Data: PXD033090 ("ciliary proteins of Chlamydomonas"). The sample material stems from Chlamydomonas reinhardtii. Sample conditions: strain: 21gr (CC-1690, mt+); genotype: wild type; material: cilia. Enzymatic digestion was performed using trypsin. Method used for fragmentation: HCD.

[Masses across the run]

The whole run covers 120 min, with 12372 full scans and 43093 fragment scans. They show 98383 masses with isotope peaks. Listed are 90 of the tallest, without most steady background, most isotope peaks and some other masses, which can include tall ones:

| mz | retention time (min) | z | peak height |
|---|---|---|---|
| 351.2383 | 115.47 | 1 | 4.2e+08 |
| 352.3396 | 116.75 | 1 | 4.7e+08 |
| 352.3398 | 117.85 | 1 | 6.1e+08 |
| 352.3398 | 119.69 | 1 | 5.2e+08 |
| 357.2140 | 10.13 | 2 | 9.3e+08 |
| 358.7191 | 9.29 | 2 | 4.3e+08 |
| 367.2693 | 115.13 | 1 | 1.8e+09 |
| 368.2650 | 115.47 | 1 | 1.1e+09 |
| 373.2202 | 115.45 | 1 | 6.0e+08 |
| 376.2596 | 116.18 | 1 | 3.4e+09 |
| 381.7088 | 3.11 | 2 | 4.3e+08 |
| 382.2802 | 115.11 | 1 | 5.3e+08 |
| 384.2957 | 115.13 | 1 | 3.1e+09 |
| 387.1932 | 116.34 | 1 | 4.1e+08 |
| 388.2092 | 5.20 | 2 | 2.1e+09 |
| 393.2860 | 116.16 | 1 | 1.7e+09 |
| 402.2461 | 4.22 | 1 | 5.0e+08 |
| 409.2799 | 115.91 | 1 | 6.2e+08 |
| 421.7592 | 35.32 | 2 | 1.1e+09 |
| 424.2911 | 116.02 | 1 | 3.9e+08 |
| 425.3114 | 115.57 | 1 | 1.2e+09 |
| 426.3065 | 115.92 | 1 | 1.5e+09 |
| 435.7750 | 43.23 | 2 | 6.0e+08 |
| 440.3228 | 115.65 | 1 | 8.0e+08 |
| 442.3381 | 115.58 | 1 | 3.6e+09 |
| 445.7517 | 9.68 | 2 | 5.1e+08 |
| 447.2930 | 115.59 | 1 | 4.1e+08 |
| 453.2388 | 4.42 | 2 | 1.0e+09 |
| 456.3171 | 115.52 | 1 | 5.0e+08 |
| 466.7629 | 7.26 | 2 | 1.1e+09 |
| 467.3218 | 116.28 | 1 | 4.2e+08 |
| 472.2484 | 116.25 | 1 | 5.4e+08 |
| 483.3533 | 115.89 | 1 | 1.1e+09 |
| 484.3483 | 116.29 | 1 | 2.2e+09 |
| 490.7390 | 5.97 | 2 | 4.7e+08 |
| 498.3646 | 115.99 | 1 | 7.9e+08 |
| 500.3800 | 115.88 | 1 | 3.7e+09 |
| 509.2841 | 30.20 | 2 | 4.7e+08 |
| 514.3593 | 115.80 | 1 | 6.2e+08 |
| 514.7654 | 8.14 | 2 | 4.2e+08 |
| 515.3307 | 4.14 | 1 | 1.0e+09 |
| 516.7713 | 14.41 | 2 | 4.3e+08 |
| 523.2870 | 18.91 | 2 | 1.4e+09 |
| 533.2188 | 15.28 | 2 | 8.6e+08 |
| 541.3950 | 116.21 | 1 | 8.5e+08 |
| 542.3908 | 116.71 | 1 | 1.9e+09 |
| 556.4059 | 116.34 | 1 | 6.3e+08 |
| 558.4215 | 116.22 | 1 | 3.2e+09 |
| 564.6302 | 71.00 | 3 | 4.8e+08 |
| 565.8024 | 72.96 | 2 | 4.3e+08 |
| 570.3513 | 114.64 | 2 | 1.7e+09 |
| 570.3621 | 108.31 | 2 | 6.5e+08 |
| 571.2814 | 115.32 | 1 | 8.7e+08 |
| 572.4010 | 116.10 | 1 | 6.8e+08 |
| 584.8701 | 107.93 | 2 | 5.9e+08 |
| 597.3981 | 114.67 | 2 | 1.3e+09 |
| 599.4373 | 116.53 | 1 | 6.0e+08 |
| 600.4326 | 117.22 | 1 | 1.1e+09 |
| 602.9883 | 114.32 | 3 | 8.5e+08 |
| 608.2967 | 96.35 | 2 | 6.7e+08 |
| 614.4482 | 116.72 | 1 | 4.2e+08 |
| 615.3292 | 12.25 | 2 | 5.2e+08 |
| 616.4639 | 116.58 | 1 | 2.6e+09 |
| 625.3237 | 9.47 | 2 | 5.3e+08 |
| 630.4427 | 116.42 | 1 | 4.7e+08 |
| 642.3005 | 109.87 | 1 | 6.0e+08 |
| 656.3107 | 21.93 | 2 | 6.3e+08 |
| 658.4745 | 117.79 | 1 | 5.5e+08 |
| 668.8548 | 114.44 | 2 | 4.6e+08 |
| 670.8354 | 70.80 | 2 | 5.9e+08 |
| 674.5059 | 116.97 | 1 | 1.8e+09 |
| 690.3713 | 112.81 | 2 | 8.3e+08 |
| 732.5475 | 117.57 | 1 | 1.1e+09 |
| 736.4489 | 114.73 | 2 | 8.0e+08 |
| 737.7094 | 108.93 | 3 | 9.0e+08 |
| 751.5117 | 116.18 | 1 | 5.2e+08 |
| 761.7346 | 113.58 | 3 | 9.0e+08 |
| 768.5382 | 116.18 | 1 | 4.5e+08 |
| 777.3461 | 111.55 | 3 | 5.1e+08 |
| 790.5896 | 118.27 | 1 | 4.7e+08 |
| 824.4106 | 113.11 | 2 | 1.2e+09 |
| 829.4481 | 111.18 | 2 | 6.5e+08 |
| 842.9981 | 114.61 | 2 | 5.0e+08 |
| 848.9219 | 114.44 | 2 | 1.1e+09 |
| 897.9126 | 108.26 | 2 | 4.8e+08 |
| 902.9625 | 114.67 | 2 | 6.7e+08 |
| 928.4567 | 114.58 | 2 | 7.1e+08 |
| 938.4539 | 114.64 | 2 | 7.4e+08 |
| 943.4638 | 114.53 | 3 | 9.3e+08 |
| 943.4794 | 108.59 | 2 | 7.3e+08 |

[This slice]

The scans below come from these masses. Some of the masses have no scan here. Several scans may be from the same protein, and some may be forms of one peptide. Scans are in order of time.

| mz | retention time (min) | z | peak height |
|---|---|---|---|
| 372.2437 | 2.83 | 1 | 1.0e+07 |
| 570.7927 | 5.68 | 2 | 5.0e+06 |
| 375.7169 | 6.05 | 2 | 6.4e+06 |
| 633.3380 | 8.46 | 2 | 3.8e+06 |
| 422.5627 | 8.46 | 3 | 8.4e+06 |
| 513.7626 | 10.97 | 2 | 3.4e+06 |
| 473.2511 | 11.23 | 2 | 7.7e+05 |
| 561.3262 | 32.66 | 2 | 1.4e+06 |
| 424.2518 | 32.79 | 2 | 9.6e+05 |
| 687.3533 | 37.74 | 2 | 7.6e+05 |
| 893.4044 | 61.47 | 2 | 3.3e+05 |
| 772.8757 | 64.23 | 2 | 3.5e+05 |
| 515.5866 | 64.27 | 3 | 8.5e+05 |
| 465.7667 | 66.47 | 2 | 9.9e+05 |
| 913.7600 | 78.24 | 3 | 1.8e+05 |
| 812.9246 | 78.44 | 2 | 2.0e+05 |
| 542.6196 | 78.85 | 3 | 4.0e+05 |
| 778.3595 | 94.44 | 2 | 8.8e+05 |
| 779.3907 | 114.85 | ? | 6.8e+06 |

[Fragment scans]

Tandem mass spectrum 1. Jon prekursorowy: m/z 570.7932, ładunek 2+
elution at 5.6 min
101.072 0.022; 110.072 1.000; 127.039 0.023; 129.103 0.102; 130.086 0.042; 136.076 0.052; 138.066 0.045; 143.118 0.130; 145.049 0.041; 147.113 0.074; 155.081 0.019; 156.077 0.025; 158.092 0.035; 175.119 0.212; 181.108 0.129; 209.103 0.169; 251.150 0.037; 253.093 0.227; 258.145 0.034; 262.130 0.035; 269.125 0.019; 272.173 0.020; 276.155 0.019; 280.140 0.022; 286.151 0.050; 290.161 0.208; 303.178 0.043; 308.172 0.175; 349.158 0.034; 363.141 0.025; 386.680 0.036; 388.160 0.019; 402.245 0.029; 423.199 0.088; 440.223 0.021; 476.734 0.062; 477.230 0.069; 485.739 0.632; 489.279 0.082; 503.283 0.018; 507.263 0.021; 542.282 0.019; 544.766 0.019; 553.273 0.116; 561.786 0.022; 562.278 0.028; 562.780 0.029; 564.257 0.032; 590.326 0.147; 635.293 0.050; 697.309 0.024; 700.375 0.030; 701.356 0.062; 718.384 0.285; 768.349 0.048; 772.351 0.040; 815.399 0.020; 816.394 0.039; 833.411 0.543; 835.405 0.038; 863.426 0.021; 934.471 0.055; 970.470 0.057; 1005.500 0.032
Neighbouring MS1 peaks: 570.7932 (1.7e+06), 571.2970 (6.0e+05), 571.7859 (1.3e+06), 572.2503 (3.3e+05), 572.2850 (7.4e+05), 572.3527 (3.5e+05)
Peak annotations: 175.119 y1 +R | 303.178 y2 +Q | 402.245 y3 +V | 489.279 y4 +S | 590.326 y5 +T | 718.384 y6 +Q | 833.411 y7 +D | 970.470 y8 +H | 485.739 y8++ | 542.282 y9++ +L | 308.172 b3 +GLH | 423.199 b4 +D | 158.092 y1-NH3 | 286.151 y2-NH3 | 700.375 y6-H2O | 701.356 y6-NH3 | 815.399 y7-H2O | 476.734 y8-H2O++ | 477.230 y8-NH3++ | 290.161 b3-H2O | 143.118 a2 | 561.786 precursor-H2O++ | 562.278 precursor-NH3++ | 251.150 int. LH | 253.093 int. HD | 101.072 Imm-Q | 110.072 Imm-H | 562.780 precursor-NH3++ 13C
Assignment: GLHDQTSVQR
Reliability: very strong
Close rivals: n/a
From: Protein kinase domain-containing protein (CHLRE_01g002550v5, A0A2K3E4T2)
Looks chimeric with: HAAMTQGAVEK [z=2] - 147.113 y1 | 209.103 b2 | 276.155 y2 | 280.140 b3 | 503.283 y5 | 697.309 b7 | 768.349 b8 | 863.426 y8 | 934.471 y9 | 1005.500 y10

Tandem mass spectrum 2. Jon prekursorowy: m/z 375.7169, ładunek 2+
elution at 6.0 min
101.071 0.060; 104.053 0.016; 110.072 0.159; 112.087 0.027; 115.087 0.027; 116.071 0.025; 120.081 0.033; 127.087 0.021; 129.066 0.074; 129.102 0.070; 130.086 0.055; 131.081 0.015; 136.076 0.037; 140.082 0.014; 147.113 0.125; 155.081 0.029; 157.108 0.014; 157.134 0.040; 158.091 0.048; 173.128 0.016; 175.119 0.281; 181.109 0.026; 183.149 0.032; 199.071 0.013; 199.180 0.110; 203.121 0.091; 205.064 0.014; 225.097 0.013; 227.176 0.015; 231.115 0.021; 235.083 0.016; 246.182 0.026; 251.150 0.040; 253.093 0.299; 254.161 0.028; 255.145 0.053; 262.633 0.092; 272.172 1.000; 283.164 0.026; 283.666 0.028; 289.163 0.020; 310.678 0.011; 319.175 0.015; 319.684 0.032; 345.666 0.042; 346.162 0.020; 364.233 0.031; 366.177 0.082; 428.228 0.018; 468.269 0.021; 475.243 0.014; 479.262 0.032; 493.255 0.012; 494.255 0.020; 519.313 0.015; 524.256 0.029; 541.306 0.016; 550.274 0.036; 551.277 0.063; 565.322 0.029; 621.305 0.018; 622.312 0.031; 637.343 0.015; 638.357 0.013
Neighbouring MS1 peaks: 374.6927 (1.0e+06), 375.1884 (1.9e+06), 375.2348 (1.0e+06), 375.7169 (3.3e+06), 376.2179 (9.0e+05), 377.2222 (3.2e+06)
Peak annotations: none made
Assignment: not identified

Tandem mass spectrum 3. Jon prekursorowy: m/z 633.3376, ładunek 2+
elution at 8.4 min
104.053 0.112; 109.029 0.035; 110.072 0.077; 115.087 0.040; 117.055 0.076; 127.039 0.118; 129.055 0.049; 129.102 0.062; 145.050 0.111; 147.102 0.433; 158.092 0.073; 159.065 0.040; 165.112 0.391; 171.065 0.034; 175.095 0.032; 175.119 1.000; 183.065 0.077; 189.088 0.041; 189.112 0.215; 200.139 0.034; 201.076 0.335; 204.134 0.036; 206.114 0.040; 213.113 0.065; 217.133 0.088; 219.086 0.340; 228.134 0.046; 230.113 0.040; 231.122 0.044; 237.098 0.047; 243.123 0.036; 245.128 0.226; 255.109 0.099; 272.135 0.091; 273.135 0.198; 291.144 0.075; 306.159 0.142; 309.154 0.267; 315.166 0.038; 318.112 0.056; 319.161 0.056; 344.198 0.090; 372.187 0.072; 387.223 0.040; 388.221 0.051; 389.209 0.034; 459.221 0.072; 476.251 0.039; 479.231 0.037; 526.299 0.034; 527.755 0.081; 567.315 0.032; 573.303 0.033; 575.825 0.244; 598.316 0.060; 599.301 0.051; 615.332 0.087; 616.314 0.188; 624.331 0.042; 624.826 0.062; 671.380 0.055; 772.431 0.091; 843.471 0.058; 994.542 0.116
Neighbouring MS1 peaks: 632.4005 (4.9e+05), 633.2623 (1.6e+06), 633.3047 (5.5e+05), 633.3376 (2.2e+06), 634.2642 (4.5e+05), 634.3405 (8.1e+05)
Peak annotations: 175.119 y1 +R | 994.542 y10 | 575.825 y11++ +R | 272.135 b2 +DR | 158.092 y1-NH3 | 567.315 y11-NH3++ | 255.109 b2-NH3 | 624.331 precursor-H2O++ | 624.826 precursor-NH3++ | 315.166 int. ATAA | 110.072 Imm-H
Assignment: DRPTATAALGHR
Reliability: strong
Close rivals: n/a
From: Protein kinase domain-containing protein (CHLRE_01g002550v5, A0A2K3E4T2)

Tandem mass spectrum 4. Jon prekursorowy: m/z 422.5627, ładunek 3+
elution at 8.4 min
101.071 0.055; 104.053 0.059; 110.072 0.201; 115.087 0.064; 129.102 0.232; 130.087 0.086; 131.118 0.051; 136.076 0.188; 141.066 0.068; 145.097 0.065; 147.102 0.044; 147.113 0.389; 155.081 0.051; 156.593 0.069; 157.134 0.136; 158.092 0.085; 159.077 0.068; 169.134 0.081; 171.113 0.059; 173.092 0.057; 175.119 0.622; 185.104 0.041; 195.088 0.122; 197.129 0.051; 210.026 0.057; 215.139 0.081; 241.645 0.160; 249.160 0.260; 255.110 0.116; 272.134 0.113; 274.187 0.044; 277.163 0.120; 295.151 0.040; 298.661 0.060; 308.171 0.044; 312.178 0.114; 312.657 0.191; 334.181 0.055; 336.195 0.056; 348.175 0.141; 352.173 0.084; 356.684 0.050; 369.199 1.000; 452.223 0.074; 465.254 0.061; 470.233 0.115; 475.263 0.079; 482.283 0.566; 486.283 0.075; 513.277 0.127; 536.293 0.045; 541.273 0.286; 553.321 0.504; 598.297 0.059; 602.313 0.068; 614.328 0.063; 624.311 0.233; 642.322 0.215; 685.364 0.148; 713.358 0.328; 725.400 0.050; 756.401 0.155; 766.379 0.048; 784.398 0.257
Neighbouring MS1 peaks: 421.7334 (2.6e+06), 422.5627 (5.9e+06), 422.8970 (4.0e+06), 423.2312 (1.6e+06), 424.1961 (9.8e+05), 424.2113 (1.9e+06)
Peak annotations: 175.119 y1 +R | 312.178 y2 +H | 156.593 y2++ | 369.199 y3 +G | 185.104 y3++ | 482.283 y4 +L | 241.645 y4++ | 553.321 y5 +A | 277.163 y5++ | 725.400 y7 +TA | 272.134 b2 +DR | 470.233 b4 +PT | 541.273 b5 +A | 642.322 b6 +T | 713.358 b7 +A | 784.398 b8 +A | 158.092 y1-NH3 | 295.151 y2-NH3 | 352.173 y3-NH3 | 465.254 y4-NH3 | 536.293 y5-NH3 | 255.110 b2-NH3 | 452.223 b4-H2O | 624.311 b6-H2O | 312.657 b6-H2O++ | 348.175 b7-H2O++ | 766.379 b8-H2O | 513.277 a5 | 614.328 a6 | 685.364 a7 | 756.401 a8 | 145.097 int. TA-CO | 155.081 int. TA-H2O | 171.113 int. LG | 173.092 int. TA | 195.088 int. GH | 308.171 int. LGH | 110.072 Imm-H
Assignment: DRPTATAALGHR
Reliability: very strong
Close rivals: n/a
From: Protein kinase domain-containing protein (CHLRE_01g002550v5, A0A2K3E4T2)

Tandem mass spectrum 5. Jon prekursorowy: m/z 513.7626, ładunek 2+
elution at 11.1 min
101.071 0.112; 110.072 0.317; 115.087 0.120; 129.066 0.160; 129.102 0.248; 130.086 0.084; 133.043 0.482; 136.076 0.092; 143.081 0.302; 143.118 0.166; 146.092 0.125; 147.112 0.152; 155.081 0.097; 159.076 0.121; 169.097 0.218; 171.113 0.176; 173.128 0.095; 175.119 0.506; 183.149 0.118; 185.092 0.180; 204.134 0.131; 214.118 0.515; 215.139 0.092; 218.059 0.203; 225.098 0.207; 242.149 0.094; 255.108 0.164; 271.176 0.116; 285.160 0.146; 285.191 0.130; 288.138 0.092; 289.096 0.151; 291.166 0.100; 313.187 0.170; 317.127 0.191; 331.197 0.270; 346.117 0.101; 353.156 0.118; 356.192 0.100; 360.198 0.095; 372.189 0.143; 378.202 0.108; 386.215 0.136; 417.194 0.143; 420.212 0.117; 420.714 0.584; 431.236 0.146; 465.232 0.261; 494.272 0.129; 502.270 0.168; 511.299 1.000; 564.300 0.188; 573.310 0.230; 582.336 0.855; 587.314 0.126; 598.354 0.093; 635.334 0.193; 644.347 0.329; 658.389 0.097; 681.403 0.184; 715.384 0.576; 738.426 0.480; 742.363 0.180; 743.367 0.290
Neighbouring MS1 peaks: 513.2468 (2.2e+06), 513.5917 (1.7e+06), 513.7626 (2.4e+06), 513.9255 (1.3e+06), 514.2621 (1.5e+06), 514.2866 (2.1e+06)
Peak annotations: 175.119 y1 +R | 511.299 y5 | 582.336 y6 +A | 681.403 y7 +V | 738.426 y8 +G | 129.066 b2 +AG | 289.096 b3 +C[+57.0215] | 346.117 b4 +G | 494.272 y5-NH3 | 101.071 a2 | 317.127 int. C[+57.0215]GV | 133.043 Imm-C(cam)
Assignment: AGC[+57.0215]GVAPPAAR
Reliability: very strong
Close rivals: n/a
From: EF-hand domain-containing protein (CHLRE_16g693204v5, A0A2K3CSE6)

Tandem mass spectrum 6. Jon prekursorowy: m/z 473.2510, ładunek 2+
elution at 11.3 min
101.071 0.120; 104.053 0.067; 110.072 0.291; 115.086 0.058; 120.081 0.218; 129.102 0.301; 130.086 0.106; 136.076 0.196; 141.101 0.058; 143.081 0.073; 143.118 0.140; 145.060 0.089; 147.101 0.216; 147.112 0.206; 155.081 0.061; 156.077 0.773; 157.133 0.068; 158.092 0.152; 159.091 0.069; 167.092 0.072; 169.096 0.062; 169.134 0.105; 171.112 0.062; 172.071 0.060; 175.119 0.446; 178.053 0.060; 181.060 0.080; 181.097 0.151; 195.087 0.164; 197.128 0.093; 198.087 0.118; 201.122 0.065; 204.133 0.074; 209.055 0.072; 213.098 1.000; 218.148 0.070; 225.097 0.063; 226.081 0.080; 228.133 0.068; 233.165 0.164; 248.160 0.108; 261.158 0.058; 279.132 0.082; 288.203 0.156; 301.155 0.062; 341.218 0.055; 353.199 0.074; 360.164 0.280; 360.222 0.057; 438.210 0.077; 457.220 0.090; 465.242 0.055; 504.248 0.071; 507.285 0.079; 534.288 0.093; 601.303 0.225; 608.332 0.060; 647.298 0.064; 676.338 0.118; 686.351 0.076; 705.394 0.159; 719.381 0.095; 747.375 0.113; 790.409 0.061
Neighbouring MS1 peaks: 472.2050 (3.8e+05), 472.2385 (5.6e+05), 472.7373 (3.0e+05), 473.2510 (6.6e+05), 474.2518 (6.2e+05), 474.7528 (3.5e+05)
Peak annotations: none made
Assignment: unassigned

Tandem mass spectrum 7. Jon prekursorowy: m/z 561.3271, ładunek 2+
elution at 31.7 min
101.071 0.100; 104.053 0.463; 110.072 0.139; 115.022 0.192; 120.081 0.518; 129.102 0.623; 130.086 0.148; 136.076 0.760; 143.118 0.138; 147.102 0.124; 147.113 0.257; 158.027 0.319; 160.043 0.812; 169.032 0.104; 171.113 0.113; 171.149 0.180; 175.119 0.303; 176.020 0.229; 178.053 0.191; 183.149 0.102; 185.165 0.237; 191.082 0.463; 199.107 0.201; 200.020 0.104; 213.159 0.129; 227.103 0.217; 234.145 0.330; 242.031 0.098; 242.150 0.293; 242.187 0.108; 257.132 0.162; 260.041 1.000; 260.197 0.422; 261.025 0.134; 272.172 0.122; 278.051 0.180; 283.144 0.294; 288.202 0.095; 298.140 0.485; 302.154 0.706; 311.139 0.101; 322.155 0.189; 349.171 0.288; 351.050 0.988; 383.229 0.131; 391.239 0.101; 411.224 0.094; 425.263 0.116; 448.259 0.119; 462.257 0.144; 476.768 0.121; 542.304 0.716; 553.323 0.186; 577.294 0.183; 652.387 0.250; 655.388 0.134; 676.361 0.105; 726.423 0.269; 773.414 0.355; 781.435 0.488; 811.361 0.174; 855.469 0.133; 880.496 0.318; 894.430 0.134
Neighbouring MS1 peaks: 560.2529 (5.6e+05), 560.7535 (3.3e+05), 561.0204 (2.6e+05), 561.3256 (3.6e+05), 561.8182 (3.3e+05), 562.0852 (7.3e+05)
Peak annotations: 175.119 y1 +R | 288.202 y2 +L | 425.263 y3 +H | 553.323 y4 +Q | 652.387 y5 +V | 781.435 y6 +E | 880.496 y7 +V | 242.150 b3 +AGI | 101.071 a2 | 110.072 Imm-H
Assignment: AGIVEVQHLR
Reliability: strong
Close rivals: n/a
From: EF-hand domain-containing protein (CHLRE_16g693204v5, A0A2K3CSE6)

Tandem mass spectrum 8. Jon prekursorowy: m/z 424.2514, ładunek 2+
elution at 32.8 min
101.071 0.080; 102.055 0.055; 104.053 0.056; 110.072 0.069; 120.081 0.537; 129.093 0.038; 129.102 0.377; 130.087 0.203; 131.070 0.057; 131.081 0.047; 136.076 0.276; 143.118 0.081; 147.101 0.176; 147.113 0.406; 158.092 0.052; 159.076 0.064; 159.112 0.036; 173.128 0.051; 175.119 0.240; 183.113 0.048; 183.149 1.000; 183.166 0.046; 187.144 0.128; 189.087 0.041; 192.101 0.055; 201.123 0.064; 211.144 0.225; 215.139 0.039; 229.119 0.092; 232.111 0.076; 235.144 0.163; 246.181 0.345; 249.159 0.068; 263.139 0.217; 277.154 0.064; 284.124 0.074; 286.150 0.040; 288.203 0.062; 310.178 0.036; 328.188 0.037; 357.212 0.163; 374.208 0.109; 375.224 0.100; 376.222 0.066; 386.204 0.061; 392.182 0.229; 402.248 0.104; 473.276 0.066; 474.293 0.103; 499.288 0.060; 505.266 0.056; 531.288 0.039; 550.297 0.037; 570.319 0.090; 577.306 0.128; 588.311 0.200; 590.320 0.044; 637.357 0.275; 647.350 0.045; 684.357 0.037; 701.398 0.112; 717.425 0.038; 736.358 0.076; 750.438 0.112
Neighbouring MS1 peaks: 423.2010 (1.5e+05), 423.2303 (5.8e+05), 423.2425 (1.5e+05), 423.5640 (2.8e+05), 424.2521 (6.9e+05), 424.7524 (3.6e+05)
Peak annotations: 147.113 y1 +K | 246.181 y2 +V | 375.224 y3 +E | 474.293 y4 +V | 637.357 y5 +Y | 750.438 y6 +I | 211.144 b2 +PI | 374.208 b3 +Y | 473.276 b4 +V | 129.102 y1-H2O | 130.087 y1-NH3 | 357.212 y3-H2O | 310.178 y5-H2O++ | 183.149 a2 | 201.123 int. VE-CO | 229.119 int. VE | 235.144 int. YV-CO | 249.159 int. IY-CO | 263.139 int. YV | 277.154 int. IY | 328.188 int. VEV | 376.222 int. IYV | 392.182 int. YVE | 505.266 int. IYVE | 102.055 Imm-E | 136.076 Imm-Y
Assignment: PIYVEVK
Reliability: strong
Close rivals: n/a
Looks chimeric with: KGAEIALGEVQR [z=3] - 175.119 y1 | 386.204 b4 | 402.248 y3 | 499.288 b5 | 531.288 y4 | 588.311 y5 | 701.398 y6

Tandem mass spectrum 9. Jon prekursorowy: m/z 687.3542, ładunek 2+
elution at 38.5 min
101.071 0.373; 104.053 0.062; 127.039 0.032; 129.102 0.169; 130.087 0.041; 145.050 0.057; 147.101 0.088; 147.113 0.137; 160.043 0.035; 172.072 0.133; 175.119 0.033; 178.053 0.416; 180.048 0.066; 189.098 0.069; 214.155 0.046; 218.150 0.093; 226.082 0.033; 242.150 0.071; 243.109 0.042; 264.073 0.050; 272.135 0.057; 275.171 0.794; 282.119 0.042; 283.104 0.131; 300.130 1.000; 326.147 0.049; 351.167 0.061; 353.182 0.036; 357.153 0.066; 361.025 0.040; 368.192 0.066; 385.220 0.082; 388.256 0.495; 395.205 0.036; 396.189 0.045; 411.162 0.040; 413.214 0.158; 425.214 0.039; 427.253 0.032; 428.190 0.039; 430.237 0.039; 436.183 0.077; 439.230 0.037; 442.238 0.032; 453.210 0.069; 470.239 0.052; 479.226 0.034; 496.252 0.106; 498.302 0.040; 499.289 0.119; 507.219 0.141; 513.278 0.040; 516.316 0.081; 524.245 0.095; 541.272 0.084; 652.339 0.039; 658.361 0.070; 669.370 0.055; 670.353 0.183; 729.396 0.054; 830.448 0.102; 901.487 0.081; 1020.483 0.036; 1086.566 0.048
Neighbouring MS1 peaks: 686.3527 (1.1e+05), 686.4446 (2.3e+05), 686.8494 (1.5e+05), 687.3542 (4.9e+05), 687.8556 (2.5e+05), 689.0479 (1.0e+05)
Peak annotations: 175.119 y1 +R | 658.361 y8 | 729.396 y9 +A | 830.448 y10 +T | 901.487 y11 +A | 1086.566 y14 +GGA | 513.278 y6-NH3 | 442.238 y11-H2O++ | 129.102 a2 | 104.053 Imm-M
Assignment: GVMGGAATAGAGVAAGR
Reliability: strong
Close rivals: n/a
From: EF-hand domain-containing protein (CHLRE_16g693204v5, A0A2K3CSE6)

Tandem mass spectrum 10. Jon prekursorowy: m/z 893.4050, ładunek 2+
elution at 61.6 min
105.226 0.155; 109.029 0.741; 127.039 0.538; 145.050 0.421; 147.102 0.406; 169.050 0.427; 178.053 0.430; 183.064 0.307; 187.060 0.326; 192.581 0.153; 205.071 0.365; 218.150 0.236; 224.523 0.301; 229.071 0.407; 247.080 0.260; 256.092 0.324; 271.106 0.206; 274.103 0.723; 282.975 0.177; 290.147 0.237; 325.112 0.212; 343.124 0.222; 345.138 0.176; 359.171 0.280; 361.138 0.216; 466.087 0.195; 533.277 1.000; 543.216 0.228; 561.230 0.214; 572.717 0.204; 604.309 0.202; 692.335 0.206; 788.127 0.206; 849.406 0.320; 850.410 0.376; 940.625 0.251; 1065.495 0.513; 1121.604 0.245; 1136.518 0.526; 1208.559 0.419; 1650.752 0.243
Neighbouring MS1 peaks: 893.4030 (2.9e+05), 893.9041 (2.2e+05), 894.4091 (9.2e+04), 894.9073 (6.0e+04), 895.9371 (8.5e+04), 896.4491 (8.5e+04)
Peak annotations: 218.150 y2 +AK | 533.277 y5 +PSM | 604.309 y6 +A | 849.406 y9 +ASS | 1065.495 y11 +SE | 1136.518 y12 +A | 274.103 b3 +ASD | 345.138 b4 +A | 256.092 b3-H2O | 561.230 b6-H2O | 290.147 int. FAA
Assignment: ASDASFAASEASSAPSMAK
Reliability: strong
Close rivals: n/a
From: EF-hand domain-containing protein (CHLRE_16g693204v5, A0A2K3CSE6)

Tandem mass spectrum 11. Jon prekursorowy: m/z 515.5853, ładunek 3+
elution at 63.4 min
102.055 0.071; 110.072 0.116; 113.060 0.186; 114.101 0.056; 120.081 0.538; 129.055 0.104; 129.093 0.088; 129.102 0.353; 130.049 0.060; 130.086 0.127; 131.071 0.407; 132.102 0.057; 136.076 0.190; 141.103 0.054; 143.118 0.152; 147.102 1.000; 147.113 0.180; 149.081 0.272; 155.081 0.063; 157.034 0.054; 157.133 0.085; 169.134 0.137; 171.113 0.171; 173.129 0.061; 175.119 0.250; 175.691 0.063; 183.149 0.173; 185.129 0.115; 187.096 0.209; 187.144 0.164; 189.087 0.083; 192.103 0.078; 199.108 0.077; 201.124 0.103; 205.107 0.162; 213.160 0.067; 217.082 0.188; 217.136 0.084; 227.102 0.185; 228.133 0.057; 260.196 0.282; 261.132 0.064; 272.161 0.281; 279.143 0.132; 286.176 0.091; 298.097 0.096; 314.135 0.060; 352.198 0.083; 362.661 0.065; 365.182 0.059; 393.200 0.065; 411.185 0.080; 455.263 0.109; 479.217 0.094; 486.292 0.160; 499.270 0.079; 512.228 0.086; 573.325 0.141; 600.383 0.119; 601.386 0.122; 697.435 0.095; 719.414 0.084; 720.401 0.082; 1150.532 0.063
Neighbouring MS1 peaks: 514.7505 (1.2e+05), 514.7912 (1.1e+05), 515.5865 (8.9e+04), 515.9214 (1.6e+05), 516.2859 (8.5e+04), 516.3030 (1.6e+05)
Peak annotations: 147.113 y1 +K | 260.196 y2 +L | 486.292 y4 +PE | 573.325 y5 +S | 720.401 y6 +F | 352.198 b3 +TLH | 512.228 b4 +C[+57.0215] | 362.661 b6++ +PD | 129.102 y1-H2O | 130.086 y1-NH3 | 187.144 a2 | 314.135 int. PDT | 102.055 Imm-E | 110.072 Imm-H | 120.081 Imm-F
Assignment: TLHC[+57.0215]PDTFSPELK
Reliability: very strong
Close rivals: n/a
From: Protein kinase domain-containing protein (CHLRE_01g002550v5, A0A2K3E4T2)

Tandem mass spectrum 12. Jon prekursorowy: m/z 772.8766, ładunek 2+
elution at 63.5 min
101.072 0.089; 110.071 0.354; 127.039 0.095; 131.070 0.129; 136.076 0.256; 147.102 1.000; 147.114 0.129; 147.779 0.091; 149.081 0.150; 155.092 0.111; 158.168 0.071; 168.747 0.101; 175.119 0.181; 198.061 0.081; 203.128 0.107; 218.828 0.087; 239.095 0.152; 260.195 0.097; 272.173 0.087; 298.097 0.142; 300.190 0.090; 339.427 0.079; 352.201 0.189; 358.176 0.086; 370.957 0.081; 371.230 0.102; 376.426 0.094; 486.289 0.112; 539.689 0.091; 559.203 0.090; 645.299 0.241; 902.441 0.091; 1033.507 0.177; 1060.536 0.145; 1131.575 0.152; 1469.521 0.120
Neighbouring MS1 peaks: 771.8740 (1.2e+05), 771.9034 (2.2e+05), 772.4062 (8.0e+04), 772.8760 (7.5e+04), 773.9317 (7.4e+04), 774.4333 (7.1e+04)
The same neutral mass as scan 11, in a different charge state and at about the same time. Shared peaks include scan 11's b3, y1, y2 and y4.
Peak annotations: 147.114 y1 +K | 260.195 y2 +L | 486.289 y4 +PE | 1033.507 y9 | 352.201 b3 +TLH | 371.230 y3-H2O | 110.071 Imm-H
Assignment: TLHC[+57.0215]PDTFSPELK
Reliability: strong
Close rivals: n/a
From: Protein kinase domain-containing protein (CHLRE_01g002550v5, A0A2K3E4T2)

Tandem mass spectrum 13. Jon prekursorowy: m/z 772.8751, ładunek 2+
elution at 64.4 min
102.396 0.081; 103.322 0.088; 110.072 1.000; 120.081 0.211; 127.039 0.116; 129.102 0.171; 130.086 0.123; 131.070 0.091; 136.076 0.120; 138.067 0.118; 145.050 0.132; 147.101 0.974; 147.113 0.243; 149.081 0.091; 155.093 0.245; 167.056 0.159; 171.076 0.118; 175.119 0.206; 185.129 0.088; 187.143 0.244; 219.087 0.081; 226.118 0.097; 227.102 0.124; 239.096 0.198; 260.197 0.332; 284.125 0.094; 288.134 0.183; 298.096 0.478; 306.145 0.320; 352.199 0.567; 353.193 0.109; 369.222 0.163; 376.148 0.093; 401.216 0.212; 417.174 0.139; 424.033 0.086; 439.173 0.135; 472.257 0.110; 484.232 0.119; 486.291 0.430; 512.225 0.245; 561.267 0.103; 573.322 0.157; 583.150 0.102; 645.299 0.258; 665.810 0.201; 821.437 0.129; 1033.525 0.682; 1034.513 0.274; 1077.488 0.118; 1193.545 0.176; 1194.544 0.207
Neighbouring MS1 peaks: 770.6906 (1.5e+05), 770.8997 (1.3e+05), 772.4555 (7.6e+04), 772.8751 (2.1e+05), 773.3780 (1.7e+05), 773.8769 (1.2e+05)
The same neutral mass as scan 11, at another charge. Recurring here: scan 11's b3, b4, y1, y2, y4 and y5.
Peak annotations: 147.113 y1 +K | 260.197 y2 +L | 486.291 y4 +PE | 573.322 y5 +S | 821.437 y7 +TF | 1033.525 y9 +PD | 1193.545 y10 +C[+57.0215] | 665.810 y11++ +H | 352.199 b3 +TLH | 512.225 b4 +C[+57.0215] | 129.102 y1-H2O | 130.086 y1-NH3 | 187.143 a2 | 484.232 a4 | 227.102 int. PE | 298.096 int. HC[+57.0215] | 110.072 Imm-H | 120.081 Imm-F | 1194.544 y10 13C
Assignment: TLHC[+57.0215]PDTFSPELK
Reliability: very strong
Close rivals: n/a
From: Protein kinase domain-containing protein (CHLRE_01g002550v5, A0A2K3E4T2)

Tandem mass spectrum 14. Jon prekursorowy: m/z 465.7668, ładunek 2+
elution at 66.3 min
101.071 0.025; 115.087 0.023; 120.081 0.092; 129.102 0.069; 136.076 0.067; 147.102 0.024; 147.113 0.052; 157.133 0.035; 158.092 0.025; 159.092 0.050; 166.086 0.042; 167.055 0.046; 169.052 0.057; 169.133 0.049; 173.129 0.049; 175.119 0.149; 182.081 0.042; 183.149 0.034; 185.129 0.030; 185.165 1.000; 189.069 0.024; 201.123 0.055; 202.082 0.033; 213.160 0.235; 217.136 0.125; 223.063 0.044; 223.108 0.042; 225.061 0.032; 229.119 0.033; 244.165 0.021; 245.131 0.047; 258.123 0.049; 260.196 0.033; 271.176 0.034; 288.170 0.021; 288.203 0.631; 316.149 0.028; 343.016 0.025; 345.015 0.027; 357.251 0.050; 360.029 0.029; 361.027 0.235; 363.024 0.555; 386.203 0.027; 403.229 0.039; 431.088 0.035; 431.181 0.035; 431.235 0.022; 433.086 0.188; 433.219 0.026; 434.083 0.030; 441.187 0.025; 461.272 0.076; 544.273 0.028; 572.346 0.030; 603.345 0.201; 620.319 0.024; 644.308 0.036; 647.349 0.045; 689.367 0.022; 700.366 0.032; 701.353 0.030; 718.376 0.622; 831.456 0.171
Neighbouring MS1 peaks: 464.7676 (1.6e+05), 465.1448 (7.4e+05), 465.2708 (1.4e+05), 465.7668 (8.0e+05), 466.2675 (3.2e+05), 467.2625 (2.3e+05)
Peak annotations: 175.119 y1 +R | 288.203 y2 +L | 403.229 y3 +D | 603.345 y5 +SL | 718.376 y6 +D | 831.456 y7 +L | 213.160 b2 +VL | 158.092 y1-NH3 | 271.176 y2-NH3 | 386.203 y3-NH3 | 700.366 y6-H2O | 185.165 a2 | 173.129 int. SL-CO | 201.123 int. SL | 229.119 int. LD | 316.149 int. LDS
Assignment: VLDSLDLR
Reliability: very strong
Close rivals: n/a
From: EF-hand domain-containing protein (CHLRE_16g693204v5, A0A2K3CSE6)

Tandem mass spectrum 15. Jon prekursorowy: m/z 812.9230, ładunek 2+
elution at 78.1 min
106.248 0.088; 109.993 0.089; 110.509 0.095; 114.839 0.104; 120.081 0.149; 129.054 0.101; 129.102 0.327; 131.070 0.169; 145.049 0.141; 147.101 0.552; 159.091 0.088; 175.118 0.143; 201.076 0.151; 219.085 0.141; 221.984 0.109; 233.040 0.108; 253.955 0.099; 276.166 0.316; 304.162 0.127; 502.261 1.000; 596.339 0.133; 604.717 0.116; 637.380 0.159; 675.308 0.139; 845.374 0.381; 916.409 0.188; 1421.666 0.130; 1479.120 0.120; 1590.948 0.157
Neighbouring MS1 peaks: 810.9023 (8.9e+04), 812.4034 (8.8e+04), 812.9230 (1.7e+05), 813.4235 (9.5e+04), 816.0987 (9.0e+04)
Peak annotations: 175.118 y1 +R | 276.166 y2 +T | 502.261 y4 +PE | 845.374 y7 +PMD | 916.409 y8 +A | 596.339 b6
Assignment: KAGPELLAPMDPETR
Reliability: strong
Close rivals: n/a
From: Inner-arm dynein f/I1 light chain (MOT7, A0A2K3E783)

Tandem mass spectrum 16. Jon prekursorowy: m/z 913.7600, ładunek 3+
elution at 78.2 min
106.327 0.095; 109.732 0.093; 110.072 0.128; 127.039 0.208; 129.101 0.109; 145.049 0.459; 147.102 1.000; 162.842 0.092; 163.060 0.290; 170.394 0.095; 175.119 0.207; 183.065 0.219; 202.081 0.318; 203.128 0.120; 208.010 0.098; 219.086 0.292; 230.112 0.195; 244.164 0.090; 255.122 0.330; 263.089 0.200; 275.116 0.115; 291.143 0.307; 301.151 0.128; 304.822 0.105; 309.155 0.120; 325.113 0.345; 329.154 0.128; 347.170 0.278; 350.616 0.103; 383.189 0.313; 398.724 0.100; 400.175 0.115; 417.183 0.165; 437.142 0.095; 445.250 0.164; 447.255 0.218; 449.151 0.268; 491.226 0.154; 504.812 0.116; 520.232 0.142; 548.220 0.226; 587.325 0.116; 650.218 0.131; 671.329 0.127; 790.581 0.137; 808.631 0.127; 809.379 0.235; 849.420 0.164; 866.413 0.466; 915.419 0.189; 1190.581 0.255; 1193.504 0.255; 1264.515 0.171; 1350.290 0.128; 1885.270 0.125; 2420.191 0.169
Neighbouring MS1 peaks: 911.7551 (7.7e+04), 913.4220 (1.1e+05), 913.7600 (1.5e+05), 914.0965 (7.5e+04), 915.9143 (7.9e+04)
Peak annotations: 175.119 y1 +R | 445.250 y4 +AQA | 587.325 y6 +AA | 1190.581 y15 | 230.112 b2 +TQ | 301.151 b3 +A | 671.329 b7 | 809.379 y21-NH3++
Assignment: TQALGAEASTSSMGGAGAGGGGGGGGFAAAQAR as its M+1 isotope
Reliability: weak
Close rivals: n/a
From: EF-hand domain-containing protein (CHLRE_16g693204v5, A0A2K3CSE6), if the peptide is right

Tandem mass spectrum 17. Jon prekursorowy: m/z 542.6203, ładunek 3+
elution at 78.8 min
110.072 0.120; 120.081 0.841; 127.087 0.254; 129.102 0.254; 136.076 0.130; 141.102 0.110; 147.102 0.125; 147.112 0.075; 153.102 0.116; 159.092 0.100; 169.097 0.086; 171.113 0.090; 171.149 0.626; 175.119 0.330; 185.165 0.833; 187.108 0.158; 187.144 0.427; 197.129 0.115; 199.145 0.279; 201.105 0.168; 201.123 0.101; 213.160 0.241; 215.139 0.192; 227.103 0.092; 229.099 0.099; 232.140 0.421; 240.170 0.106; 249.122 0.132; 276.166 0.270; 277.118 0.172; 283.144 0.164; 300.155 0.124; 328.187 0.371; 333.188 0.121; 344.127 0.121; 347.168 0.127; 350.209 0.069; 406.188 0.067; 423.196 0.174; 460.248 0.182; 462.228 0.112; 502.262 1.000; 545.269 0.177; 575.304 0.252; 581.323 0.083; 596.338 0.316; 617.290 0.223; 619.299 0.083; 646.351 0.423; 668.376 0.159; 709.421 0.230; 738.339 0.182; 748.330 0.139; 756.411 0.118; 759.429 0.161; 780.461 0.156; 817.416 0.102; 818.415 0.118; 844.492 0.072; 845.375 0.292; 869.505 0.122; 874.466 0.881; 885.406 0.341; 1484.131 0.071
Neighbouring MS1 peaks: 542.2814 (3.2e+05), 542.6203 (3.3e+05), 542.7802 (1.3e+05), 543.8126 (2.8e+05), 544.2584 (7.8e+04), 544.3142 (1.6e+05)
Peak annotations: 175.119 y1 +R | 276.166 y2 +T | 502.262 y4 +PE | 617.290 y5 +D | 748.330 y6 +M | 845.375 y7 +P | 423.196 y7++ | 596.338 b6 | 709.421 b7 +L | 780.461 b8 +A | 120.081 b3-H2O++ | 169.097 b4-NH3++ | 344.127 int. PMD
Assignment: KAGPELLAPMDPETR as its M+1 isotope
Reliability: very strong
Close rivals: n/a
From: Inner-arm dynein f/I1 light chain (MOT7, A0A2K3E783)

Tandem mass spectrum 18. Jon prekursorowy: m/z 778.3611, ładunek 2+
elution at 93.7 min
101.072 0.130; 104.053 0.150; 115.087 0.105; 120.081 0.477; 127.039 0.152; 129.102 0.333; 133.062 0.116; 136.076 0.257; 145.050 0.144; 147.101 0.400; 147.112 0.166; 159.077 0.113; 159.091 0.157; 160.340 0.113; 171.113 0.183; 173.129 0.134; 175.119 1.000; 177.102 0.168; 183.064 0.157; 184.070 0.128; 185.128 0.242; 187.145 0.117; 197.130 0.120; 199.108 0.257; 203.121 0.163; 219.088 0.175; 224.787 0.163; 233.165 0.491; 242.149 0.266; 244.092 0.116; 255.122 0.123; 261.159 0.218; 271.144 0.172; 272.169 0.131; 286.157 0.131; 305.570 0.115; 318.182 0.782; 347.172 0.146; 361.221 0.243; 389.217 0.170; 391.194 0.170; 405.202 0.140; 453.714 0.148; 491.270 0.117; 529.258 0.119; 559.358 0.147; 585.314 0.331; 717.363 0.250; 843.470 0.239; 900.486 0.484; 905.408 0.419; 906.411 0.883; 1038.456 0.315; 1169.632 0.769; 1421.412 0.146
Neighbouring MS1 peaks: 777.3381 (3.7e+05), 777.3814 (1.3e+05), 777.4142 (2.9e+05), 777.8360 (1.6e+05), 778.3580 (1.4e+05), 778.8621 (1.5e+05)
Peak annotations: none made
Assignment: unknown

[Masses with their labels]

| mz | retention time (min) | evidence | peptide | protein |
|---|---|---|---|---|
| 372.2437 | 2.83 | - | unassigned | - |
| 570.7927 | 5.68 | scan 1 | GLHDQTSVQR | Protein kinase domain-containing protein (A0A2K3E4T2) |
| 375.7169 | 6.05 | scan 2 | unassigned | - |
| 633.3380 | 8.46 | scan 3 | DRPTATAALGHR | Protein kinase domain-containing protein (A0A2K3E4T2) |
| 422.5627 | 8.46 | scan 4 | DRPTATAALGHR | Protein kinase domain-containing protein (A0A2K3E4T2) |
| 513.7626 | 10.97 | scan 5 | AGC[+57.0215]GVAPPAAR | EF-hand domain-containing protein (A0A2K3CSE6) |
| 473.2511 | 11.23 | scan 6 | unassigned | - |
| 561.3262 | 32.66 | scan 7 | AGIVEVQHLR | EF-hand domain-containing protein (A0A2K3CSE6) |
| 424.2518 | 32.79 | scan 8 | PIYVEVK | - |
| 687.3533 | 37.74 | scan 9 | GVMGGAATAGAGVAAGR | EF-hand domain-containing protein (A0A2K3CSE6) |
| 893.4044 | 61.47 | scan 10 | ASDASFAASEASSAPSMAK | EF-hand domain-containing protein (A0A2K3CSE6) |
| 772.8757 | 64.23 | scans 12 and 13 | TLHC[+57.0215]PDTFSPELK | Protein kinase domain-containing protein (A0A2K3E4T2) |
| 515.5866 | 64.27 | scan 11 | TLHC[+57.0215]PDTFSPELK | Protein kinase domain-containing protein (A0A2K3E4T2) |
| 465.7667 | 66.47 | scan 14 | VLDSLDLR | EF-hand domain-containing protein (A0A2K3CSE6) |
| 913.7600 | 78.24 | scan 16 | TQALGAEASTSSMGGAGAGGGGGGGGFAAAQAR as its M+1 isotope (uncertain) | EF-hand domain-containing protein (A0A2K3CSE6), if the peptide is right |
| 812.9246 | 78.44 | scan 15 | KAGPELLAPMDPETR | MOT7 |
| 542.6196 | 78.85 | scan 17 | KAGPELLAPMDPETR as its M+1 isotope | MOT7 |
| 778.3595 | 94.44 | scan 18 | unassigned | - |
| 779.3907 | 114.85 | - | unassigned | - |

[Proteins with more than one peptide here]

- Scans 1, 3, 4, 11, 12 and 13: 3 peptides of Protein kinase domain-containing protein (CHLRE_01g002550v5, A0A2K3E4T2). These scans cover residues 51-60, 316-328 and 341-352 of its 393 residues.
- Scans 5, 7, 9, 10 and 14: 5 peptides of EF-hand domain-containing protein (CHLRE_16g693204v5, A0A2K3CSE6). These scans cover residues 320-330, 480-498, 810-817, 819-828 and 914-930 of its 1104 residues. Scan 16 may belong here too.